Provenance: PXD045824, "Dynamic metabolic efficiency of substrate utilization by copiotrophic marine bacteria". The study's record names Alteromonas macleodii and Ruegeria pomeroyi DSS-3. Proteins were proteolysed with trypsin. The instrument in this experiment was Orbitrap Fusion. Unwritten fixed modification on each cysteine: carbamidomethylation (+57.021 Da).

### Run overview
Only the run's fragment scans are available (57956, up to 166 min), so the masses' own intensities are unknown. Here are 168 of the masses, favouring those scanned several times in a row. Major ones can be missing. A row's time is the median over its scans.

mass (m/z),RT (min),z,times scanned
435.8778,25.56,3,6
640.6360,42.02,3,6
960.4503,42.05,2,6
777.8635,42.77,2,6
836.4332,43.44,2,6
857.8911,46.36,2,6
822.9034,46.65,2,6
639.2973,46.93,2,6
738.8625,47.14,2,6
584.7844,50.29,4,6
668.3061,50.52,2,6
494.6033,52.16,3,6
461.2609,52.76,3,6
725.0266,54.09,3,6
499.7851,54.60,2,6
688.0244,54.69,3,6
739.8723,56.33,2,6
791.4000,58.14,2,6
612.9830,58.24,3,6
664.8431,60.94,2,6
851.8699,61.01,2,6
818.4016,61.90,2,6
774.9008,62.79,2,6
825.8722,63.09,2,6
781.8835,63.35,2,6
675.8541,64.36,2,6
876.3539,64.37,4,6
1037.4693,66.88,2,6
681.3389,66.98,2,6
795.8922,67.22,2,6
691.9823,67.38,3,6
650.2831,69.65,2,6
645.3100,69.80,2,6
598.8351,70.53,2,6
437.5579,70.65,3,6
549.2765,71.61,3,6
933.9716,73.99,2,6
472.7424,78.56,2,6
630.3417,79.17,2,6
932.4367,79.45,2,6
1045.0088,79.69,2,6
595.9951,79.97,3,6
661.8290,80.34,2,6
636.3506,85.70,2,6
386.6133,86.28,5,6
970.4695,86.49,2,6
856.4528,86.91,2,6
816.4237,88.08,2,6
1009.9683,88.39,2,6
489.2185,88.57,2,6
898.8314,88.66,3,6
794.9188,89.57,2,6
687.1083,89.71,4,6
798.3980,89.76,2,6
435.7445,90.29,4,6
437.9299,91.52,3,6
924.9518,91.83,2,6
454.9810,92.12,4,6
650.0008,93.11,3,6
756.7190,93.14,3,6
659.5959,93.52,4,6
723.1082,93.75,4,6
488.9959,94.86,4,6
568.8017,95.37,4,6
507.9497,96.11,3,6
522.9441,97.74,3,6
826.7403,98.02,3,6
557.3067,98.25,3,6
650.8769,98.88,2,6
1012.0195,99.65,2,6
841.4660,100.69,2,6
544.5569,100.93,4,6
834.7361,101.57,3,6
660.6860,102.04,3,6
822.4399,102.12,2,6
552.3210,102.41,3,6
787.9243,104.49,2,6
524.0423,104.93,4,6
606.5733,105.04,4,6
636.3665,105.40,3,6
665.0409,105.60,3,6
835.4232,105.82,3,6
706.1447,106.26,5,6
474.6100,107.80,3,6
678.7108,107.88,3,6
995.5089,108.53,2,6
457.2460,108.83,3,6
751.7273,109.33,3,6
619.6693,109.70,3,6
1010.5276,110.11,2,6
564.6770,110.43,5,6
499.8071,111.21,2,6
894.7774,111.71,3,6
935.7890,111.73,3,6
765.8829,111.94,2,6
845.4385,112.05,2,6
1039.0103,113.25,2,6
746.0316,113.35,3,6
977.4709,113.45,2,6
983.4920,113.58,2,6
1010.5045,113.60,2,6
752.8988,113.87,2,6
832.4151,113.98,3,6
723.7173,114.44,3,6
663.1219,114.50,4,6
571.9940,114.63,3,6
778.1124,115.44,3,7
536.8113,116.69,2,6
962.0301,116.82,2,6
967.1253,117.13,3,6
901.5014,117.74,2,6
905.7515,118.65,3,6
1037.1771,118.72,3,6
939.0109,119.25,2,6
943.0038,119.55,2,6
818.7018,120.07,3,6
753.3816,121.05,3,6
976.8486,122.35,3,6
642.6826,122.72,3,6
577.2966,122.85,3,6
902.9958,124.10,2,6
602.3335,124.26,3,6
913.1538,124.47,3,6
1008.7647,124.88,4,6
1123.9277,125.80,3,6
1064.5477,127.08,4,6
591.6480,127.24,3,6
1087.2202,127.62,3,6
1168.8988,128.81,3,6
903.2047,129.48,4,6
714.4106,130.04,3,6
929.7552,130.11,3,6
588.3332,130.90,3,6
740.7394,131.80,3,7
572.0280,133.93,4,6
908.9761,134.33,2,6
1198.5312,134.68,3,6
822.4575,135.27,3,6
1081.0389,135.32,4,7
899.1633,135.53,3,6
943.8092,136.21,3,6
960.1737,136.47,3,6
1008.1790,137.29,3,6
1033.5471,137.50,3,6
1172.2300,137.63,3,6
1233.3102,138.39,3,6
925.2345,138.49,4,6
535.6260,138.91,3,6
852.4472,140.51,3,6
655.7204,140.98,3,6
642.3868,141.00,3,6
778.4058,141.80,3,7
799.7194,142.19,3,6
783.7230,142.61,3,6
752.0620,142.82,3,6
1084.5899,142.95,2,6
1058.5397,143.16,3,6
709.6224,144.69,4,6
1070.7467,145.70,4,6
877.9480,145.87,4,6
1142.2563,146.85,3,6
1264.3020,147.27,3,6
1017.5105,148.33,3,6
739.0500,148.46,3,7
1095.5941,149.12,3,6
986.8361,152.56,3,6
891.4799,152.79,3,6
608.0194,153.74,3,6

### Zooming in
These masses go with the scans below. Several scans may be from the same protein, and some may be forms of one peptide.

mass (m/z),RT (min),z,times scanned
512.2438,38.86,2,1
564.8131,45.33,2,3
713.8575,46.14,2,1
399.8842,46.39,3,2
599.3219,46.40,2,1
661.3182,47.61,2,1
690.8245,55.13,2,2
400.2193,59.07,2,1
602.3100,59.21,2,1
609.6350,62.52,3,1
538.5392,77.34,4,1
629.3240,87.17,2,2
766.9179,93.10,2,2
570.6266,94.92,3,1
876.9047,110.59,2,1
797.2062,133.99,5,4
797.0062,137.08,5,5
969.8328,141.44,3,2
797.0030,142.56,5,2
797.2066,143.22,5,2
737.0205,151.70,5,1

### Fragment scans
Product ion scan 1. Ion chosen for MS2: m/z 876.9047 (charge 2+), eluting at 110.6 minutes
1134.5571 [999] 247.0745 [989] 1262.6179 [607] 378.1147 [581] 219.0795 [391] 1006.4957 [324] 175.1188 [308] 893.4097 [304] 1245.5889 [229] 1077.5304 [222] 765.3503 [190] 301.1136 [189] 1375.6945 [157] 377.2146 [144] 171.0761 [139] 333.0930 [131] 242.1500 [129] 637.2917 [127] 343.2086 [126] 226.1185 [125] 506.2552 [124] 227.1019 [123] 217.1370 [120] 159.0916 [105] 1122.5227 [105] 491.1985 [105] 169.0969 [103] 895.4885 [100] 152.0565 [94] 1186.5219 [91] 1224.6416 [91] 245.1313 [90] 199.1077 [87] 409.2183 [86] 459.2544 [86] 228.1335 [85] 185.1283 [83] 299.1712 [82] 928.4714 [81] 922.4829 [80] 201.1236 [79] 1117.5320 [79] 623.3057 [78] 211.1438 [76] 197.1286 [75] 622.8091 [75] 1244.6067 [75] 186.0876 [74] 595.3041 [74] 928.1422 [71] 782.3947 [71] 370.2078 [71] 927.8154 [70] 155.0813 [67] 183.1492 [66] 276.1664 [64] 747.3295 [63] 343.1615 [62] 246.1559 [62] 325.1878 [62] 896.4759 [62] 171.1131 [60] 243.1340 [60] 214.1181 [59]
Assigned peaks:
y1: 175.12
y2: 276.17
y3: 377.21
y4: 506.26
y5: 637.29
y6: 765.35
y7: 893.41
y8: 1006.50
y9: 1077.53
y10: 1134.56
y11: 1262.62
y12: 1375.69
b2: 247.07
b3: 378.11
b4: 491.20
y10-NH3: 1117.53
y11-H2O: 1244.61
y11-NH3: 1245.59
y11-H2O++: 622.81
y11-NH3++: 623.31
a2: 219.08
AL internal: 185.13
QG internal: 186.09
ML-CO internal: 217.14
LQ internal: 242.15
ML internal: 245.13
LQG internal: 299.17
LQQ internal: 370.21
Best match: DMMLQGALQQMETTR (prob. 0.99)
Source protein: Capsule biosynthesis protein (HW564_11775, A0A850LHR6)

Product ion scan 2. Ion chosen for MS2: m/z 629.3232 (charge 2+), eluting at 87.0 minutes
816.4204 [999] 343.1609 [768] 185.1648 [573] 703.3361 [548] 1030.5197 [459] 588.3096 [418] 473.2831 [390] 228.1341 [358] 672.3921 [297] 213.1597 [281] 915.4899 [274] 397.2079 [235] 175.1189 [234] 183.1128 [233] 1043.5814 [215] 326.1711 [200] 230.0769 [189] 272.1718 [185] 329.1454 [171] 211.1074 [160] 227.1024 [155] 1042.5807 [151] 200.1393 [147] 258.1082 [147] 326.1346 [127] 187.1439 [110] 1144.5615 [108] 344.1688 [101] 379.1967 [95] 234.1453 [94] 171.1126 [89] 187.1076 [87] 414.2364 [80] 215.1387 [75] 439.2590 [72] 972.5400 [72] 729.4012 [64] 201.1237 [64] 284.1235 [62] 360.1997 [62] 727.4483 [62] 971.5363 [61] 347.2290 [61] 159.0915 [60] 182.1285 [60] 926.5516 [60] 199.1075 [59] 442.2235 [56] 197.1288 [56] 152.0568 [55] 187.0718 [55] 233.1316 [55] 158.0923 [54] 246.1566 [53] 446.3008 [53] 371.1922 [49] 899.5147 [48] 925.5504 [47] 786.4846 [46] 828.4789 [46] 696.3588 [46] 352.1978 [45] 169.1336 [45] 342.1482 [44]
Assigned peaks:
y1: 175.12
y2: 246.16
y3: 360.20
y4: 473.28
y5: 588.31
y6: 703.34
y7: 816.42
y8: 915.49
y9: 1030.52
y10: 1144.56
b2: 228.13
b3: 343.16
y1-NH3: 158.09
b2-NH3: 211.11
b3-NH3: 326.13
a2: 200.14
ND internal: 230.08
NDV internal: 329.15
Best match: LNDVLDDLNAR (prob. 0.99)
Source protein: Capsule biosynthesis protein (HW564_11775, A0A850LHR6)
Further peaks fit a co-eluting peptide: IVAGEIPEVLSK [z=2] - b2 213.16, y2 234.15, y3 347.23, y6 672.39, y9 971.54, y10 1042.58

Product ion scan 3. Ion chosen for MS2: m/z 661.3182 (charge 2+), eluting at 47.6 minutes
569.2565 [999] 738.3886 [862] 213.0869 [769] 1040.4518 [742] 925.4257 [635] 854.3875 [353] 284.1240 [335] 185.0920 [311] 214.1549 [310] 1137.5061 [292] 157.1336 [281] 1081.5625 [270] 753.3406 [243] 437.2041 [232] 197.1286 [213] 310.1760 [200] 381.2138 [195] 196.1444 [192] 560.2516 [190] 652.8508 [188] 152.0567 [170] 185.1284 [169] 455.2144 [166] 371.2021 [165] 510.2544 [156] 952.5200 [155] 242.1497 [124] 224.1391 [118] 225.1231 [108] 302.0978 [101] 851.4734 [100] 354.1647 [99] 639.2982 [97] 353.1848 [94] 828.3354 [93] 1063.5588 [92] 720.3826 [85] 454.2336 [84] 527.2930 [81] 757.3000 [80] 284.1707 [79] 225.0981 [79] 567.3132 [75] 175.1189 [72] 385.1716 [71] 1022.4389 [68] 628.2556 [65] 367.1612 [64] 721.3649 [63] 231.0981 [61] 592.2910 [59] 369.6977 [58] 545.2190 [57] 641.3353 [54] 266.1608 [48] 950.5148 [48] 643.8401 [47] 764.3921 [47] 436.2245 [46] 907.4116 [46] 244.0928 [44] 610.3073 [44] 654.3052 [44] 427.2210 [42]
Assigned peaks:
y2: 310.18
y3: 381.21
y4: 510.25
y5: 639.30
y6: 753.34
y7: 854.39
y8: 925.43
y9: 1040.45
y10: 1137.51
y10++: 569.26
b2: 185.13
y8-H2O: 907.41
y9-H2O: 1022.44
y10-H2O++: 560.25
a2: 157.13
PD-CO internal: 185.09
PD internal: 213.09
NE internal: 244.09
APD internal: 284.12
PDAT internal: 385.17
PDATNE internal: 628.26
Best match: LAPDATNEEAYK (prob. 0.99)
Source protein: Capsule biosynthesis protein (HW564_11775, A0A850LHR6)
Further peaks fit a co-eluting peptide: QIETLPNGVSHK [z=2] - b2 242.15, y2 284.17, y3 371.20, y5 527.29, y6 641.34, y7 738.39, y8 851.47, y9 952.52, y10 1081.56

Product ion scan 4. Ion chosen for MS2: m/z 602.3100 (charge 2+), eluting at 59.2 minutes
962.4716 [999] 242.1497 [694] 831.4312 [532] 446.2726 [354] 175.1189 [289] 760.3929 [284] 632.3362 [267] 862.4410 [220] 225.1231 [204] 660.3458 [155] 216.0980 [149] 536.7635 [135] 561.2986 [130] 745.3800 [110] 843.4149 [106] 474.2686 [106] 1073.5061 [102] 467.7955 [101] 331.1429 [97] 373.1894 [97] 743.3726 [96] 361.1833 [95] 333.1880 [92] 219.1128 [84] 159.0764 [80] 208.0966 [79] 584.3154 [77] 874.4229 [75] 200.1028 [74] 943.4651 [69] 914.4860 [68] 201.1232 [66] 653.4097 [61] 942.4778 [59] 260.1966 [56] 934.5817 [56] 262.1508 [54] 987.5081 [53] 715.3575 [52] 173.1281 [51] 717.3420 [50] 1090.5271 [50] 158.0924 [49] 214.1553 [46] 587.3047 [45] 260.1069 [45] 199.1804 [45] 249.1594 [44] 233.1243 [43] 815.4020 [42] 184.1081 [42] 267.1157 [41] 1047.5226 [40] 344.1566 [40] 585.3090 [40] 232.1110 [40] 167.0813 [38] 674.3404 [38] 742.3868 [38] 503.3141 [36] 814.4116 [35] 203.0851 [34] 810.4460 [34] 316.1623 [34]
Assigned peaks:
y1: 175.12
y2: 262.15
y3: 333.19
y4: 446.27
y5: 561.30
y6: 632.34
y7: 760.39
y8: 831.43
y9: 962.47
y10: 1090.53
b2: 242.15
b3: 373.19
b9: 942.48
y1-NH3: 158.09
y3-NH3: 316.16
y7-H2O: 742.39
y7-NH3: 743.37
y8-NH3: 814.41
y10-NH3: 1073.51
y10-H2O++: 536.76
b2-NH3: 225.12
a2: 214.16
AS internal: 159.08
AQ internal: 200.10
MA internal: 203.09
QM-CO internal: 232.11
QM internal: 260.11
QMA internal: 331.14
Best match: IQMAQADLASR (prob. 0.99)
Source protein: Capsule biosynthesis protein (HW564_11775, A0A850LHR6)
Further peaks fit a co-eluting peptide: TNLEAAEEVAR [z=2] - b2 216.10, y4 474.27, y7 745.38, y8 874.42, y9 987.51

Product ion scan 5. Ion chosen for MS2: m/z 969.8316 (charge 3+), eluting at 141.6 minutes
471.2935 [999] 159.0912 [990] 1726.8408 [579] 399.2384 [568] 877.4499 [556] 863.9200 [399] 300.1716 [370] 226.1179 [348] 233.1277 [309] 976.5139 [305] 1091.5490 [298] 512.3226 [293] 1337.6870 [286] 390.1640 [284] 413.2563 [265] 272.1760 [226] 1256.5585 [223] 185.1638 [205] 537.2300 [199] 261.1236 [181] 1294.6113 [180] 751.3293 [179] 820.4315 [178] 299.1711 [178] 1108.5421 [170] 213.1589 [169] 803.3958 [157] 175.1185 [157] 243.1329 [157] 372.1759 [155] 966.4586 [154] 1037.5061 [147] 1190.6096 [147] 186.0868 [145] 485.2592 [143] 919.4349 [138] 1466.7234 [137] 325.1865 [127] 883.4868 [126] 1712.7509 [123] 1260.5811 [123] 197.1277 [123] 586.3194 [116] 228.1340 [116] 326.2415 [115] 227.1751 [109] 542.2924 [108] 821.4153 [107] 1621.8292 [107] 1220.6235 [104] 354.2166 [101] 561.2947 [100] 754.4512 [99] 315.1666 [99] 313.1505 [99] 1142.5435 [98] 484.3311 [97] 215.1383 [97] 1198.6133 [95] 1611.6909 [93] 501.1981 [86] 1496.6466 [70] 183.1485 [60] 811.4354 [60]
Assigned peaks:
y4: 471.29
y5: 586.32
y7: 820.43
y8: 877.45
y9: 976.51
y10: 1091.55
y11: 1190.61
y12: 1337.69
y13: 1466.72
y15: 1726.84
y15++: 863.92
b2: 213.16
b3: 399.24
b4: 512.32
b6: 754.45
b7: 883.49
y7-NH3: 803.40
y16-NH3++: 919.43
a2: 185.16
a4: 484.33
GQ internal: 186.09
LE-CO internal: 215.14
QP internal: 226.12
LL internal: 227.18
QV internal: 228.13
PY-CO internal: 233.13
LE internal: 243.13
PY internal: 261.12
LW-CO internal: 272.18
LGQ internal: 299.17
LW internal: 300.17
PQV internal: 325.19
LEE internal: 372.18
PYE internal: 390.16
LWL internal: 413.26
LLEE internal: 485.26
PYEF internal: 537.23
WLLE internal: 542.29
PYEFVD internal: 751.33
imm. W: 159.09
Best match: VLWLLEELGQPYEFVDVGPHDPQVK (prob. 0.99)
Source protein: Glutathione S-transferase family protein (SPO3435, Q5LMX7)

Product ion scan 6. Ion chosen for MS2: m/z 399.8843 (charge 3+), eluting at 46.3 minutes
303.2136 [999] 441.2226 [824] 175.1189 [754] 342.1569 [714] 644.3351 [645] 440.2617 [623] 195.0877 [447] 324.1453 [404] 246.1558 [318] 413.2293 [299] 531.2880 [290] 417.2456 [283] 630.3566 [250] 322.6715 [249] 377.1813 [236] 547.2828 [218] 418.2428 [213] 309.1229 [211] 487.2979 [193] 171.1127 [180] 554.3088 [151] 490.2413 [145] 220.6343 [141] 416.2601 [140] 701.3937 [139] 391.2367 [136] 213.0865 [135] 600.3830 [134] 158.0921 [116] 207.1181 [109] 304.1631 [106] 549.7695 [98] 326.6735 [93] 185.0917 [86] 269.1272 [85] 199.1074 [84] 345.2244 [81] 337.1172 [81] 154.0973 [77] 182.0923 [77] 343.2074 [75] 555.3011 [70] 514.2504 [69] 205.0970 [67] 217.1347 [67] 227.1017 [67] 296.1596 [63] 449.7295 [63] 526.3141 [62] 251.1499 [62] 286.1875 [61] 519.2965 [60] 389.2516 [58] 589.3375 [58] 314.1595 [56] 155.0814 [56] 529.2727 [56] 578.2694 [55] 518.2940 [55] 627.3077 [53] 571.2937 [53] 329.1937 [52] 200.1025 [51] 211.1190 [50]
Assigned peaks:
y1: 175.12
y2: 303.21
y3: 418.24
y4: 547.28
y5: 644.34
y5++: 322.67
b2: 195.09
b3: 342.16
b4: 441.22
b5: 554.31
y1-NH3: 158.09
y2-NH3: 286.19
y4-H2O: 529.27
y5-NH3: 627.31
b3-H2O: 324.15
a3: 314.16
a4: 413.23
a5: 526.31
PE-CO internal: 199.11
GF internal: 205.10
PE internal: 227.10
GFV internal: 304.16
Best match: HGFVLPEDKR (prob. 0.99)
Source protein: Glutathione S-transferase family protein (SPO3435, Q5LMX7)

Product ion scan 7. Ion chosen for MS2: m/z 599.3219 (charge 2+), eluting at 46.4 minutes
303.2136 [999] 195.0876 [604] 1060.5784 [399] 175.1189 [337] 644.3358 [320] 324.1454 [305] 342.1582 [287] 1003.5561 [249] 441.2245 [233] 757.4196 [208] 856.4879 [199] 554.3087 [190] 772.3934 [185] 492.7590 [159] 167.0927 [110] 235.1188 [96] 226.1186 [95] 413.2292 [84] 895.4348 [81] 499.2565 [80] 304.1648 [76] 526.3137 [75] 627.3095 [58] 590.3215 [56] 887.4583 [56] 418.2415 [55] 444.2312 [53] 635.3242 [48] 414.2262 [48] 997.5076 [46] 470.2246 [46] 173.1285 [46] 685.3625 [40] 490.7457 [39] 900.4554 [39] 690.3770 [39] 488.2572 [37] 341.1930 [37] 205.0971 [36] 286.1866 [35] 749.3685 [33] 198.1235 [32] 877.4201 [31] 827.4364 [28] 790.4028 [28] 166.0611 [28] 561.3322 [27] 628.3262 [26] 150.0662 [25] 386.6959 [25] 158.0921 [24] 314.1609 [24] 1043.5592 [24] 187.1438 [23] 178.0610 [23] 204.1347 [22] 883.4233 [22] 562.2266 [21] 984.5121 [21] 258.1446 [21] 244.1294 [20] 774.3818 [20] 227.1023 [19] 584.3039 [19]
Same neutral mass as scan 6, in a different charge state and at about the same time. The peaks in common include that scan's b2, b3, b4, b5, y1, y2, y3 and y5.
Assigned peaks:
y1: 175.12
y2: 303.21
y3: 418.24
y5: 644.34
y6: 757.42
y7: 856.49
y8: 1003.56
y9: 1060.58
b2: 195.09
b3: 342.16
b4: 441.22
b5: 554.31
b8: 895.43
y1-NH3: 158.09
y2-NH3: 286.19
y5-NH3: 627.31
y9-NH3: 1043.56
b3-H2O: 324.15
b8-H2O: 877.42
a2: 167.09
a3: 314.16
a4: 413.23
a5: 526.31
prec-H2O++: 590.32
GF internal: 205.10
PE internal: 227.10
DK internal: 244.13
GFV internal: 304.16
PEDK internal: 470.22
Best match: HGFVLPEDKR (prob. 0.99)
Source protein: Glutathione S-transferase family protein (SPO3435, Q5LMX7)
Further peaks fit a co-eluting peptide: SIPQSGGGPIER [z=2] - y7 685.36, y8 772.39, y9 900.46, y10 997.51

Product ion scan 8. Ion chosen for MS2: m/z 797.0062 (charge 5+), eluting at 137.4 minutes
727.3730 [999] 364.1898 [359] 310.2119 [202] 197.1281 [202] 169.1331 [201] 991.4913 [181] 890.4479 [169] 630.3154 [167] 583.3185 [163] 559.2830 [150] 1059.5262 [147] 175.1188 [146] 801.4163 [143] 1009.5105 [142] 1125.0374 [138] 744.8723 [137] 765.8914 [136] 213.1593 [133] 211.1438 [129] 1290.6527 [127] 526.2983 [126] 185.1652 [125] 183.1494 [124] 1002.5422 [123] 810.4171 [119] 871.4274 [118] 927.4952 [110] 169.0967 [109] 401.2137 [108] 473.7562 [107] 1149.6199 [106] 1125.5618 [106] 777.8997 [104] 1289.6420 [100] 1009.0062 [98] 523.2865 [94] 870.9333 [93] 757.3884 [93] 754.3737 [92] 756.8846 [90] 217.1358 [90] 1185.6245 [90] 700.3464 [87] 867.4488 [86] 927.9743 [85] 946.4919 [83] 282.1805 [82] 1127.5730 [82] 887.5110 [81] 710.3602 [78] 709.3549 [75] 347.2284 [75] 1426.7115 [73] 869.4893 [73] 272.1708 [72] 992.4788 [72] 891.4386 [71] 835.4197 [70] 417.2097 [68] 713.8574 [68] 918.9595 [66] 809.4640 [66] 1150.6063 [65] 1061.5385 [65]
Assigned peaks:
y1: 175.12
y3: 401.21
y5: 559.28
y6: 630.32
y7: 727.37
y7++: 364.19
y8: 890.45
y9: 991.49
y12: 1289.64
y13: 1426.71
y13++: 713.86
y14++: 777.90
y15++: 835.42
y16++: 870.93
y17++: 927.50
y18++: 1009.01
y19++: 1059.53
y20++: 1125.04
b2: 211.14
b3: 310.21
b9: 946.49
b9++: 473.76
b10++: 523.29
b16++: 810.42
y7-H2O: 709.35
y17-NH3++: 918.96
b15-H2O++: 765.89
b16-H2O++: 801.42
a2: 183.15
PA internal: 169.10
PV-CO internal: 169.13
VL-CO internal: 185.17
PV internal: 197.13
VL internal: 213.16
y16++ isotope: 871.43
y18++ isotope: 1009.51
y12 isotope: 1290.65
Best match: IPVLVDGDHVITDSSAIMTYLADKHGQLTYPAGTPER (prob. 0.99)
Source protein: Glutathione S-transferase family protein (SPO3435, Q5LMX7)

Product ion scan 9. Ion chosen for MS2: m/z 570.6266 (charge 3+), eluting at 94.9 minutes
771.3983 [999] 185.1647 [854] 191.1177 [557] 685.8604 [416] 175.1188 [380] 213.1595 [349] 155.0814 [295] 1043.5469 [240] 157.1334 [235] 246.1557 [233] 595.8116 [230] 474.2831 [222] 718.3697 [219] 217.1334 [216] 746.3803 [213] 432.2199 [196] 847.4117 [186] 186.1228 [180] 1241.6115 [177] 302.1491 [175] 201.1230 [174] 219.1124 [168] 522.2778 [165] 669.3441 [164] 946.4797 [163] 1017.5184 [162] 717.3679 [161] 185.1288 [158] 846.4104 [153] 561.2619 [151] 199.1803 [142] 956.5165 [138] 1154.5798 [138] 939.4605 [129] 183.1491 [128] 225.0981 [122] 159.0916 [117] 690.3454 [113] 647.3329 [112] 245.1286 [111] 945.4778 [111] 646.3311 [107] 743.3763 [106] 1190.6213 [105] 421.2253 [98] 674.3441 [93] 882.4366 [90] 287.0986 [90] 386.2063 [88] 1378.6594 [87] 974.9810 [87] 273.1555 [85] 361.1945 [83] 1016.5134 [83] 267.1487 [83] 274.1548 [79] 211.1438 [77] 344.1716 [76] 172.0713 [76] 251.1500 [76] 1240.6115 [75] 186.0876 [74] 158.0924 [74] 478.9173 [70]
Assigned peaks:
y1: 175.12
y2: 246.16
y4: 432.22
y5: 561.26
y6: 674.34
y7: 771.40
y7++: 386.21
y9: 956.52
y10: 1043.55
y10++: 522.28
y11: 1190.62
y11++: 595.81
y12++: 669.34
y13+++: 478.92
y14++: 746.38
b2: 219.11
y1-NH3: 158.09
a2: 191.12
SGK internal: 273.16
FGP internal: 302.15
Best match: AFGPFFSGKPLEGEAR (prob. 0.99)
Source protein: Glutathione S-transferase (gst, Q5LU67)

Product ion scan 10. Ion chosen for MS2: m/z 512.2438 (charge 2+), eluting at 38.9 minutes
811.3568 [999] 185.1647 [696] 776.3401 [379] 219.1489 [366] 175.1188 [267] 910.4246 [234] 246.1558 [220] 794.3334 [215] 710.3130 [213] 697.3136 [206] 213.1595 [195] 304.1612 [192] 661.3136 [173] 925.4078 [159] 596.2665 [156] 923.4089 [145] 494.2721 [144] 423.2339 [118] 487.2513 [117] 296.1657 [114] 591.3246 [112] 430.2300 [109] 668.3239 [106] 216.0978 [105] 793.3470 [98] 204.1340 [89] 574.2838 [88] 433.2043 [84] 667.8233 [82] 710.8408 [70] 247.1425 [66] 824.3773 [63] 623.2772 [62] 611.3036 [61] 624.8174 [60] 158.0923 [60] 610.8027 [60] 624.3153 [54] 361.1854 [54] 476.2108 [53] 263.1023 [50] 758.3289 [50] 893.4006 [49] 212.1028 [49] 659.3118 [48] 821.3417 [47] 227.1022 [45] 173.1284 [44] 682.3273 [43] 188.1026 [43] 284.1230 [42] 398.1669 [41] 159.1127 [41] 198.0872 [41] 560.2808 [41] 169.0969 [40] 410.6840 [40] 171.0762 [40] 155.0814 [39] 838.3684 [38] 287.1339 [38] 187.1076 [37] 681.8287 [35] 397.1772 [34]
Assigned peaks:
y2: 204.13
y4: 430.23
y5: 487.25
y6: 574.28
y7: 661.31
y8: 776.34
y9: 923.41
b2: 247.14
y2-NH3: 187.11
y8-H2O: 758.33
a2: 219.15
GPE internal: 284.12
Best match: VFDSSGPEGK with an M+1 precursor (prob. 0.90)
Source protein: DUF4167 domain-containing protein (SPO2459, Q5LQM9)

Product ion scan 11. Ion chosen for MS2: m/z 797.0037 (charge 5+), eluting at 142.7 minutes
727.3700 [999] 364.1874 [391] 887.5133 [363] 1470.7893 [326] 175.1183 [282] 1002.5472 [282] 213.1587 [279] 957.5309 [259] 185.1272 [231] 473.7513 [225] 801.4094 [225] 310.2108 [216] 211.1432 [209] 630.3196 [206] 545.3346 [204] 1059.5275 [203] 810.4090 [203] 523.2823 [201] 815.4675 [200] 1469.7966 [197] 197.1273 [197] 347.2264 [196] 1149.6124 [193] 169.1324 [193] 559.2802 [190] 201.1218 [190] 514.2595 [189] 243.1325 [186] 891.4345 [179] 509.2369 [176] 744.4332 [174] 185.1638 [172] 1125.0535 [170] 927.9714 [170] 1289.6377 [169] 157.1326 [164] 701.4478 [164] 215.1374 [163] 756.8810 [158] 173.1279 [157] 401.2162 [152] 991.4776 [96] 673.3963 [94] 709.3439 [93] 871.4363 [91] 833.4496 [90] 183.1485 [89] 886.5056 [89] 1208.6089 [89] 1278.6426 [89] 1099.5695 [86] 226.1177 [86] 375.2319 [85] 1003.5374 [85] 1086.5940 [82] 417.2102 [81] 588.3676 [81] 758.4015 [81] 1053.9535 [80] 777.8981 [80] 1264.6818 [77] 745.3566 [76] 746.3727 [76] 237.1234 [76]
The same precursor as scan 8, but 5 min later. Shared peaks include scan 8's y6, y7, y7++, y9, y12, y14++, y19++ and y20++.
Assigned peaks:
y1: 175.12
y3: 401.22
y5: 559.28
y6: 630.32
y7: 727.37
y7++: 364.19
y9: 991.48
y12: 1289.64
y14++: 777.90
y19++: 1059.53
y20++: 1125.05
b2: 211.14
b3: 310.21
b9++: 473.75
b10++: 523.28
b16++: 810.41
y22-NH3++: 1208.61
b16-H2O++: 801.41
a2: 183.15
PAG internal: 226.12
IMTY internal: 509.24
Best match: IPVLVDGDHVITDSSAIMTYLADKHGQLTYPAGTPER (prob. 0.90)
Source protein: Glutathione S-transferase family protein (SPO3435, Q5LMX7)

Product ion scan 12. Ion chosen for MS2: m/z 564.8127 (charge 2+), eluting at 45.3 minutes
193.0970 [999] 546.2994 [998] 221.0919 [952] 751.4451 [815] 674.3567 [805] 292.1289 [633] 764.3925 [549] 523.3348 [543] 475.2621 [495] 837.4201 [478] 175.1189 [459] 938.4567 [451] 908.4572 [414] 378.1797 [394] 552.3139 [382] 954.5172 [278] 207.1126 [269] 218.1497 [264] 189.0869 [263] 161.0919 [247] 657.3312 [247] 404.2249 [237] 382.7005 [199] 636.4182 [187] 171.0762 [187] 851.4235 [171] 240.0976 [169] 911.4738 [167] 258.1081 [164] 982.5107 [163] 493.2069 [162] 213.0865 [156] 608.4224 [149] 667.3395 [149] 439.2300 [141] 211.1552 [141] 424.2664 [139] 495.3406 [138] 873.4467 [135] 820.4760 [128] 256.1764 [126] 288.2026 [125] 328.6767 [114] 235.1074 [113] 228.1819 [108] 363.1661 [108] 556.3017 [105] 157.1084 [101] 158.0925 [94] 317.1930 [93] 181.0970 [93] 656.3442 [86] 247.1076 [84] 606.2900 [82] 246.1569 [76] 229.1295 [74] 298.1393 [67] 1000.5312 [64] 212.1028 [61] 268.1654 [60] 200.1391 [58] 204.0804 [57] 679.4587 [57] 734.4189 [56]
Assigned peaks:
y2: 218.15
y3: 378.18
y4: 493.21
y5: 606.29
y8: 873.45
b2: 256.18
b4: 424.27
b5: 523.33
b6: 636.42
b7: 751.45
b8: 911.47
b9: 982.51
y2-H2O: 200.14
b7-NH3: 734.42
a2: 228.18
a5: 495.34
a6: 608.42
a9: 954.52
prec-NH3++: 556.30
VPA internal: 268.17
Best match: RVPAVIDCAK (prob. 0.99)
Source protein: Glutathione S-transferase family protein (SPO3435, Q5LMX7)
Further peaks fit a co-eluting peptide: STSSPDIYTR [z=2] - y1 175.12, b2 189.09, y3 439.23, y4 552.31, y5 667.34, y6 764.39, y7 851.42, y8 938.46

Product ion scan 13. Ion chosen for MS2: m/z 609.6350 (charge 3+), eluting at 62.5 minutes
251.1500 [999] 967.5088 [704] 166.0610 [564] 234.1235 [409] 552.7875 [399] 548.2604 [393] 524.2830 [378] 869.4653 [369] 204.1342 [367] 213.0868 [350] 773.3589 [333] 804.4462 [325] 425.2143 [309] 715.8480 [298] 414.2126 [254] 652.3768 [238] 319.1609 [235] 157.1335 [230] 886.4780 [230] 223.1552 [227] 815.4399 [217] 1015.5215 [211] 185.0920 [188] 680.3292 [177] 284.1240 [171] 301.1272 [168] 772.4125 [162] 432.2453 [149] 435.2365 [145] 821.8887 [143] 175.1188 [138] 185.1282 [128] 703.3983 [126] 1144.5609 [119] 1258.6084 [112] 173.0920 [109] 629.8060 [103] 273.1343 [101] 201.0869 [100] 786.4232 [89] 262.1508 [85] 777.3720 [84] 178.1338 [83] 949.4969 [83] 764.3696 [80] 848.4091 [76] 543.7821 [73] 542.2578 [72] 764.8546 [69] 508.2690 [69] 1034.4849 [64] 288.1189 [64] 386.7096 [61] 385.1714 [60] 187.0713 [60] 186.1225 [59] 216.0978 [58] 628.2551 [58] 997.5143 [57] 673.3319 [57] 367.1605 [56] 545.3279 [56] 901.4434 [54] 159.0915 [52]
Against scan 3, this peptide measures about 505.26 Da heavier. Recurring here: scan 3's b2. Moved by the same mass: that scan's y2 to 815.44 (y6 here), y3 to 886.48 (y7 here), y4 to 1015.52 (y8 here), y5 to 1144.56 (y9 here), y6 to 1258.61 (y10 here).
Assigned peaks:
y1: 175.12
y2: 262.15
y3: 425.21
y4: 524.28
y5: 652.38
y6: 815.44
y7: 886.48
y8: 1015.52
y8++: 508.27
y9: 1144.56
y10: 1258.61
y10++: 629.81
y11++: 680.33
y12++: 715.85
y13++: 773.36
y14++: 821.89
y14+++: 548.26
b2: 185.13
y8-H2O: 997.51
y13-NH3++: 764.85
y15-H2O++: 848.41
a2: 157.13
APD internal: 284.12
DAT internal: 288.12
PDAT internal: 385.17
PDATNE internal: 628.26
Best match: LAPDATNEEAYKVYSR (prob. 0.99)
Source protein: Capsule biosynthesis protein (HW564_11775, A0A850LHR6)

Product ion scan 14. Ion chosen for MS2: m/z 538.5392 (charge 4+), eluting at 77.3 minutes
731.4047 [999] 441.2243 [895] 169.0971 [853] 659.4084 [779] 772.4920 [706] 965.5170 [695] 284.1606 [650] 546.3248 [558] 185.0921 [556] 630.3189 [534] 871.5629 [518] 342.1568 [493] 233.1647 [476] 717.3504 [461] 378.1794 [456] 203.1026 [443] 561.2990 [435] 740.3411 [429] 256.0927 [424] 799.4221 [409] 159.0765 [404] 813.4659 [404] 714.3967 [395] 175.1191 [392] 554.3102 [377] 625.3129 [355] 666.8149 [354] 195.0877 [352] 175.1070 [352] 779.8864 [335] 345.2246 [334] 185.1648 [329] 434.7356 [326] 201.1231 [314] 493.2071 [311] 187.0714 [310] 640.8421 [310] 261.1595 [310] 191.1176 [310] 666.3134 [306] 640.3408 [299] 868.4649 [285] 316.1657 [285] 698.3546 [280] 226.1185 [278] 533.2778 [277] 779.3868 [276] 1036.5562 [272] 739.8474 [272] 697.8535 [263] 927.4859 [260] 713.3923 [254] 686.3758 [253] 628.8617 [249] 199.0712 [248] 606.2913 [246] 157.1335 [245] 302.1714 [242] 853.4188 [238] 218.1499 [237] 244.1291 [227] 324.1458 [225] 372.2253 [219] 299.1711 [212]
Relative to scan 6, this peptide measures about 953.50 Da heavier. Recurring here: that scan's b2, b3, b4 and b5. Shifted by that mass, divided by the ion's charge: scan 6's y5++ to 799.42 (y14++ here).
Assigned peaks:
y2: 218.15
y3: 378.18
y4: 493.21
y5: 606.29
y11++: 628.86
y12++: 686.38
y14++: 799.42
b2: 195.09
b3: 342.16
b4: 441.22
b5: 554.31
y2-NH3: 201.12
b3-H2O: 324.15
Best match: HGFVLPEDKRVPAVIDCAK (prob. 0.99)
Source protein: Glutathione S-transferase family protein (SPO3435, Q5LMX7)
Further peaks fit a co-eluting peptide: TTVILGQLTK [z=2] - b2 203.10, b3 302.17, y5 546.32, y6 659.41, y7 772.49, y8 871.56

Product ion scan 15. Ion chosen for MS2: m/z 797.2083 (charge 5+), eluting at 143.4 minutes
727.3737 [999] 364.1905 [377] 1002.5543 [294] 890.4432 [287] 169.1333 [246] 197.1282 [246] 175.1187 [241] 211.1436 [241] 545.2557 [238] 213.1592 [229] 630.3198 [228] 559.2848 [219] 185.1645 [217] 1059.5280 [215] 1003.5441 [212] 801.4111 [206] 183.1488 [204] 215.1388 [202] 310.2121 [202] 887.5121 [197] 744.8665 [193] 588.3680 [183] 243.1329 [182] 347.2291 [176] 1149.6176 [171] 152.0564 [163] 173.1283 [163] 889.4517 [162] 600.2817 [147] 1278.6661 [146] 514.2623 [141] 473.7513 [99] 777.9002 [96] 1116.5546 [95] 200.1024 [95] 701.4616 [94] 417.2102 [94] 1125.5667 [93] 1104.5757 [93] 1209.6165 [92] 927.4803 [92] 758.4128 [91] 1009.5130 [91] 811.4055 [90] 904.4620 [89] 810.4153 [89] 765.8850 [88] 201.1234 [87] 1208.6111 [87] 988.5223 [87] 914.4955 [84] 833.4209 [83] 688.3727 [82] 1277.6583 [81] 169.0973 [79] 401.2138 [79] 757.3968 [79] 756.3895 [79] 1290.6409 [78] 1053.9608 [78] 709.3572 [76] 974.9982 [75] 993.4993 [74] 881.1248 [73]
Assigned peaks:
y1: 175.12
y3: 401.21
y5: 559.28
y6: 630.32
y7: 727.37
y7++: 364.19
y8: 890.44
y10: 1104.58
y14++: 777.90
y17++: 927.48
y19++: 1059.53
b2: 211.14
b3: 310.21
b9++: 473.75
b16++: 810.42
y7-H2O: 709.36
y22-NH3++: 1208.61
b15-H2O++: 765.89
b16-H2O++: 801.41
a2: 183.15
PA internal: 169.10
PV-CO internal: 169.13
VL-CO internal: 185.16
PV internal: 197.13
VL internal: 213.16
IT internal: 215.14
Best match: IPVLVDGDHVITDSSAIMTYLADKHGQLTYPAGTPER with an M+1 precursor (prob. 0.90)
Source protein: Glutathione S-transferase family protein (SPO3435, Q5LMX7)

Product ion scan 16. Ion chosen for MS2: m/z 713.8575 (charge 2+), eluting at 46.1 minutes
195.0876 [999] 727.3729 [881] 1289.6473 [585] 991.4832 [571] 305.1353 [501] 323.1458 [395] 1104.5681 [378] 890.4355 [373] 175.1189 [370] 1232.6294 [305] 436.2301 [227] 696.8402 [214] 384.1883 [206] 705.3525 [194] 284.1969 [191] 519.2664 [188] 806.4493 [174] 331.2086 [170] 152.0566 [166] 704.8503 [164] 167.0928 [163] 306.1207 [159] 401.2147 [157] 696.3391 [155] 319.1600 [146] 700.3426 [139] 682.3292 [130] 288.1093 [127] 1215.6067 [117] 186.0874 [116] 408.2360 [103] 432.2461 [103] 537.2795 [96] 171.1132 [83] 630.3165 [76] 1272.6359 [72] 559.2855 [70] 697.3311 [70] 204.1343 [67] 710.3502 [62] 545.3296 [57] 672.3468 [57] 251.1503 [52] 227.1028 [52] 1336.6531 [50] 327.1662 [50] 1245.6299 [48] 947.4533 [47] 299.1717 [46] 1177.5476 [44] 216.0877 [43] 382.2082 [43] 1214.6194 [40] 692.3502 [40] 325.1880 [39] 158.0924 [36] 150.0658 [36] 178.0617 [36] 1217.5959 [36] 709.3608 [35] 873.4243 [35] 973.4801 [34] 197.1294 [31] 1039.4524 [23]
Against scan 11, this peptide measures about 2554.28 Da lighter. The peaks in common include scan 11's y1, y3, y5, y6, y7, y9 and y12.
Assigned peaks:
y1: 175.12
y3: 401.21
y5: 559.29
y6: 630.32
y7: 727.37
y8: 890.44
y9: 991.48
y10: 1104.57
y11: 1232.63
y12: 1289.65
b2: 195.09
b3: 323.15
b4: 436.23
b5: 537.28
b6: 700.34
y1-NH3: 158.09
y3-NH3: 384.19
y7-H2O: 709.36
y7-NH3: 710.35
y9-H2O: 973.48
y11-H2O: 1214.62
y11-NH3: 1215.61
b3-H2O: 305.14
b3-NH3: 306.12
b5-H2O: 519.27
b6-H2O: 682.33
a2: 167.09
a4: 408.24
a6: 672.35
prec-H2O++: 704.85
GQ internal: 186.09
PE internal: 227.10
GQL internal: 299.17
PAGT internal: 327.17
prec-H2O++ isotope: 705.35
Best match: HGQLTYPAGTPER (prob. 0.99)
Source protein: Glutathione S-transferase family protein (SPO3435, Q5LMX7)

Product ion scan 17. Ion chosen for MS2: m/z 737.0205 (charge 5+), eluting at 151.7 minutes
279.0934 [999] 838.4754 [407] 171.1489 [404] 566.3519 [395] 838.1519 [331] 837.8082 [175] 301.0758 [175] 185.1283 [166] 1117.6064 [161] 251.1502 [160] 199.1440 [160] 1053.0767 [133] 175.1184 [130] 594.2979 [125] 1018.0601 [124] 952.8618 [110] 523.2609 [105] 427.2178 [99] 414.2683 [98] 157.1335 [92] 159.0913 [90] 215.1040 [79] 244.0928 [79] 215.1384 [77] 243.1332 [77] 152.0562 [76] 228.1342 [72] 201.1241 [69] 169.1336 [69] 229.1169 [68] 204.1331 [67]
Assigned peaks: -
Best match: unidentified

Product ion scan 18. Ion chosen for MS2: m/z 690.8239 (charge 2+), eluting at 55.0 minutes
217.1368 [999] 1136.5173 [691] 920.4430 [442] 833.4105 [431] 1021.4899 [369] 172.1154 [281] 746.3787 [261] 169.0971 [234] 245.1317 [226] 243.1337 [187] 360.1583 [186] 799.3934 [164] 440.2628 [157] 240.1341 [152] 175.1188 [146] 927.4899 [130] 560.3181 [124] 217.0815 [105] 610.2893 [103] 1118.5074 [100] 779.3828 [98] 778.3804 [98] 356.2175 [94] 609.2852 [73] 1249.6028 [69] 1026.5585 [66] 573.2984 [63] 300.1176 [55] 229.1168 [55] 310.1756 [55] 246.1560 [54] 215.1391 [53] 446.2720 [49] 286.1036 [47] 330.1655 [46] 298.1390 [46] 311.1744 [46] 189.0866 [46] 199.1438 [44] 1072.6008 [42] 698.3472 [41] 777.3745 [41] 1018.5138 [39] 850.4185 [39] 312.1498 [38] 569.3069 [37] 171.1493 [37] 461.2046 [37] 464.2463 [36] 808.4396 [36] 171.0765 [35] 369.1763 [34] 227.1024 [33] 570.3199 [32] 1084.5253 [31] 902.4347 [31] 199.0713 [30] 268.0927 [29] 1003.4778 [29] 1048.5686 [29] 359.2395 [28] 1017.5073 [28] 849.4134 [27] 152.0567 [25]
Assigned peaks:
y1: 175.12
y2: 246.16
y3: 359.24
y4: 446.27
y5: 560.32
y7: 746.38
y8: 833.41
y9: 920.44
y10: 1021.49
y11: 1136.52
y12: 1249.60
b2: 245.13
b3: 360.16
b4: 461.20
y9-H2O: 902.43
y10-H2O: 1003.48
y11-H2O: 1118.51
a2: 217.14
TS-H2O internal: 171.08
TS internal: 189.09
DT-H2O internal: 199.07
DT internal: 217.08
LD internal: 229.12
LDT internal: 330.17
Best match: MLDTSSGENSLAR (prob. 0.99)
Source protein: Capsule biosynthesis protein (HW564_11775, A0A850LHR6)
Further peaks fit a co-eluting peptide: LEIVKTEEPPAR [z=2] - b2 243.13, b3 356.22, y4 440.26, y5 569.31, y6 698.35, y7 799.39, y8 927.49, y9 1026.56

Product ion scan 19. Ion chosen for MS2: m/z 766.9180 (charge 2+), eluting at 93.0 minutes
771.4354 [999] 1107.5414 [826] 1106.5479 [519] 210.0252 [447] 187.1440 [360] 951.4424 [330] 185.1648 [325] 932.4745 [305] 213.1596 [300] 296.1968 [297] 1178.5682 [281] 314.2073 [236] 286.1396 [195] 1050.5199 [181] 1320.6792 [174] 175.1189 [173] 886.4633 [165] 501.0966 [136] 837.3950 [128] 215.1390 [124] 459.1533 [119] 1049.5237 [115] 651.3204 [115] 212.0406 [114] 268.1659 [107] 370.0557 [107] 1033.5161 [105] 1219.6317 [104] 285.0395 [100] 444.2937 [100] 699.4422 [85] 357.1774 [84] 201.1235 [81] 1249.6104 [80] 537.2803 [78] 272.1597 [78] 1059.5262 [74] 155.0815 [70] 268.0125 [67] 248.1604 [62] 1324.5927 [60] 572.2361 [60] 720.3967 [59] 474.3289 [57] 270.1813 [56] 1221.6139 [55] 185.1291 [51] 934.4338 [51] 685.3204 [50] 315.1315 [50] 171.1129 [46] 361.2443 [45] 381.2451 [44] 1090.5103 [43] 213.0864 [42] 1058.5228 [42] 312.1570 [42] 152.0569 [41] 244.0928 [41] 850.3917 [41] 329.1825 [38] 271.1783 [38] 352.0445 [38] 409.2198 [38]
Assigned peaks:
y1: 175.12
y4: 444.29
y7: 771.44
y8: 886.46
y9: 1049.52
y10: 1106.55
y11: 1219.63
y12: 1320.68
b2: 213.16
b3: 314.21
y2-NH3: 271.18
b3-H2O: 296.20
a2: 185.16
GVI internal: 270.18
TIG internal: 272.16
Best match: IVTIGYDPTEGVIR (prob. 0.99)
Source protein: Capsule biosynthesis protein (HW564_11775, A0A850LHR6)
Further peaks fit a co-eluting peptide: GDLAAGVNWNGASFR [z=2] - b3 286.14, b4 357.18, y3 409.22, y5 537.28, y6 651.32, y7 837.40, y8 951.44, y11 1178.57, y12 1249.61

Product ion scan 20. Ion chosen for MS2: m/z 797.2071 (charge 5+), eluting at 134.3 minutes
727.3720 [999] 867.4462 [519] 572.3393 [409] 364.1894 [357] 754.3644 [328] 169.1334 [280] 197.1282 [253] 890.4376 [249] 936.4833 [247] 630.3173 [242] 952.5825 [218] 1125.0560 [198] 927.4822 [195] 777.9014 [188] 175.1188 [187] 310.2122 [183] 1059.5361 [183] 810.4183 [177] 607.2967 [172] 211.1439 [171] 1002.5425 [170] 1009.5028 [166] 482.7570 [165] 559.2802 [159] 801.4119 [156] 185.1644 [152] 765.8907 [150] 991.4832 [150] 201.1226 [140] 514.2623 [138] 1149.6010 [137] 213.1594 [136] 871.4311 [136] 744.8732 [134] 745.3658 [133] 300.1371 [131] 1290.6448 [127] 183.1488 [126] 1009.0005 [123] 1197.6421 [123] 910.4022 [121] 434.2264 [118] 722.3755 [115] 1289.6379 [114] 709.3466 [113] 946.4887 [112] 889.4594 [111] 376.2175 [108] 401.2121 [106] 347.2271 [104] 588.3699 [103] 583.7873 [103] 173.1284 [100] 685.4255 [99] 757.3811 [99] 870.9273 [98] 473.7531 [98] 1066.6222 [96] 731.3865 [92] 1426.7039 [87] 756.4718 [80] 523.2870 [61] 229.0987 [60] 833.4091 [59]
Assigned peaks:
y1: 175.12
y3: 401.21
y5: 559.28
y6: 630.32
y7: 727.37
y7++: 364.19
y8: 890.44
y9: 991.48
y12: 1289.64
y13: 1426.70
y14++: 777.90
y16++: 870.93
y17++: 927.48
y18++: 1009.00
y19++: 1059.54
y20++: 1125.06
b2: 211.14
b3: 310.21
b9: 946.49
b9++: 473.75
b10++: 523.29
b14++: 731.39
b16++: 810.42
b14-H2O++: 722.38
b15-H2O++: 765.89
b16-H2O++: 801.41
a2: 183.15
PV-CO internal: 169.13
VL-CO internal: 185.16
PV internal: 197.13
VL internal: 213.16
y16++ isotope: 871.43
y18++ isotope: 1009.50
y12 isotope: 1290.64
Best match: IPVLVDGDHVITDSSAIMTYLADKHGQLTYPAGTPER with an M+1 precursor (prob. 0.90)
Source protein: Glutathione S-transferase family protein (SPO3435, Q5LMX7)

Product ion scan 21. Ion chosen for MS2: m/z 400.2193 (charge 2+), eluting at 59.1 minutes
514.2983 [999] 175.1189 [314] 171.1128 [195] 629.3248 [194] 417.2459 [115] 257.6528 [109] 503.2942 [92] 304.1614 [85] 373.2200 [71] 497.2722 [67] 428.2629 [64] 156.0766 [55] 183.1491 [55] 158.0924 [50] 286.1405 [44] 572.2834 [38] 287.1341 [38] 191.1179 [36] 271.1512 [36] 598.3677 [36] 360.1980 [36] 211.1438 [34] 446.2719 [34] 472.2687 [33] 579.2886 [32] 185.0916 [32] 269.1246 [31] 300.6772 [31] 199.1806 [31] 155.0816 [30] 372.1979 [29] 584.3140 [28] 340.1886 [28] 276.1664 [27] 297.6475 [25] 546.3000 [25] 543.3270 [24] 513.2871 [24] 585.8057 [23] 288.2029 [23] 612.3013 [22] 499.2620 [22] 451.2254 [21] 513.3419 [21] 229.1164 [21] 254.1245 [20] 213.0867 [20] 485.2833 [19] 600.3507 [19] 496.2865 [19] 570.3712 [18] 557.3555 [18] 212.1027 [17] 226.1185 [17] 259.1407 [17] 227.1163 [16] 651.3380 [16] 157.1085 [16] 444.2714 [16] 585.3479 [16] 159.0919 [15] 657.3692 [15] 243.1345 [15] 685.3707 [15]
Assigned peaks:
y1: 175.12
y2: 304.16
y3: 417.25
y4: 514.30
y4++: 257.65
y5: 629.32
b2: 171.11
b3: 286.14
y1-H2O: 157.11
y1-NH3: 158.09
y2-NH3: 287.13
y4-H2O: 496.29
y4-NH3: 497.27
y5-NH3: 612.30
PL-CO internal: 183.15
DP-CO internal: 185.09
PL internal: 211.14
DP internal: 213.09
ID internal: 229.12
LE internal: 243.13
PLE internal: 340.19
Best match: GIDPLER (prob. 0.99)
Source protein: Capsule biosynthesis protein (HW564_11775, A0A850LHR6)
Further peaks fit a co-eluting peptide: RLSALGPGGLTR [z=3] - y2 276.17, b4 428.26, y4 446.27, y5 503.29, b6 598.37, y6 600.35, y7 657.37

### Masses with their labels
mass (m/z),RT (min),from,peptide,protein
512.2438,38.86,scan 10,VFDSSGPEGK with an M+1 precursor,DUF4167 domain-containing protein (Q5LQM9)
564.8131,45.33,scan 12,RVPAVIDCAK,Glutathione S-transferase family protein (Q5LMX7)
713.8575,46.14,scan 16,HGQLTYPAGTPER,Glutathione S-transferase family protein (Q5LMX7)
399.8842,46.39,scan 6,HGFVLPEDKR,Glutathione S-transferase family protein (Q5LMX7)
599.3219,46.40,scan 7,HGFVLPEDKR,Glutathione S-transferase family protein (Q5LMX7)
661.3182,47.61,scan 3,LAPDATNEEAYK,Capsule biosynthesis protein (A0A850LHR6)
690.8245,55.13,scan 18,MLDTSSGENSLAR,Capsule biosynthesis protein (A0A850LHR6)
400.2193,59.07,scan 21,GIDPLER,Capsule biosynthesis protein (A0A850LHR6)
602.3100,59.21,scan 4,IQMAQADLASR,Capsule biosynthesis protein (A0A850LHR6)
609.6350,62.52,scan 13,LAPDATNEEAYKVYSR,Capsule biosynthesis protein (A0A850LHR6)
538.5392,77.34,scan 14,HGFVLPEDKRVPAVIDCAK,Glutathione S-transferase family protein (Q5LMX7)
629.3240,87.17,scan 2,LNDVLDDLNAR,Capsule biosynthesis protein (A0A850LHR6)
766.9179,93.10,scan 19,IVTIGYDPTEGVIR,Capsule biosynthesis protein (A0A850LHR6)
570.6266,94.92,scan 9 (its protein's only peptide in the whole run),AFGPFFSGKPLEGEAR,gst (rests on one peptide)
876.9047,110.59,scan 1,DMMLQGALQQMETTR,Capsule biosynthesis protein (A0A850LHR6)
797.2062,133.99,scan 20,IPVLVDGDHVITDSSAIMTYLADKHGQLTYPAGTPER with an M+1 precursor,Glutathione S-transferase family protein (Q5LMX7)
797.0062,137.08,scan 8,IPVLVDGDHVITDSSAIMTYLADKHGQLTYPAGTPER,Glutathione S-transferase family protein (Q5LMX7)
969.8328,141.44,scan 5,VLWLLEELGQPYEFVDVGPHDPQVK,Glutathione S-transferase family protein (Q5LMX7)
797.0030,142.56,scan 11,IPVLVDGDHVITDSSAIMTYLADKHGQLTYPAGTPER,Glutathione S-transferase family protein (Q5LMX7)
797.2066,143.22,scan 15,IPVLVDGDHVITDSSAIMTYLADKHGQLTYPAGTPER with an M+1 precursor,Glutathione S-transferase family protein (Q5LMX7)
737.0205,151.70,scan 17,not assigned,-

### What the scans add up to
- Scans 1, 2, 3, 4, 13, 18, 19 and 21: 8 peptides of Capsule biosynthesis protein (HW564_11775, A0A850LHR6). These scans cover residues 134-140, 312-341, 461-484 and 489-514 of its 572 residues.
- Scans 5, 6, 7, 8, 11, 12, 14, 15, 16 and 20: 6 peptides of Glutathione S-transferase family protein (SPO3435, Q5LMX7). These scans cover residues 15-39, 47-83 and 107-125 of its 197 residues.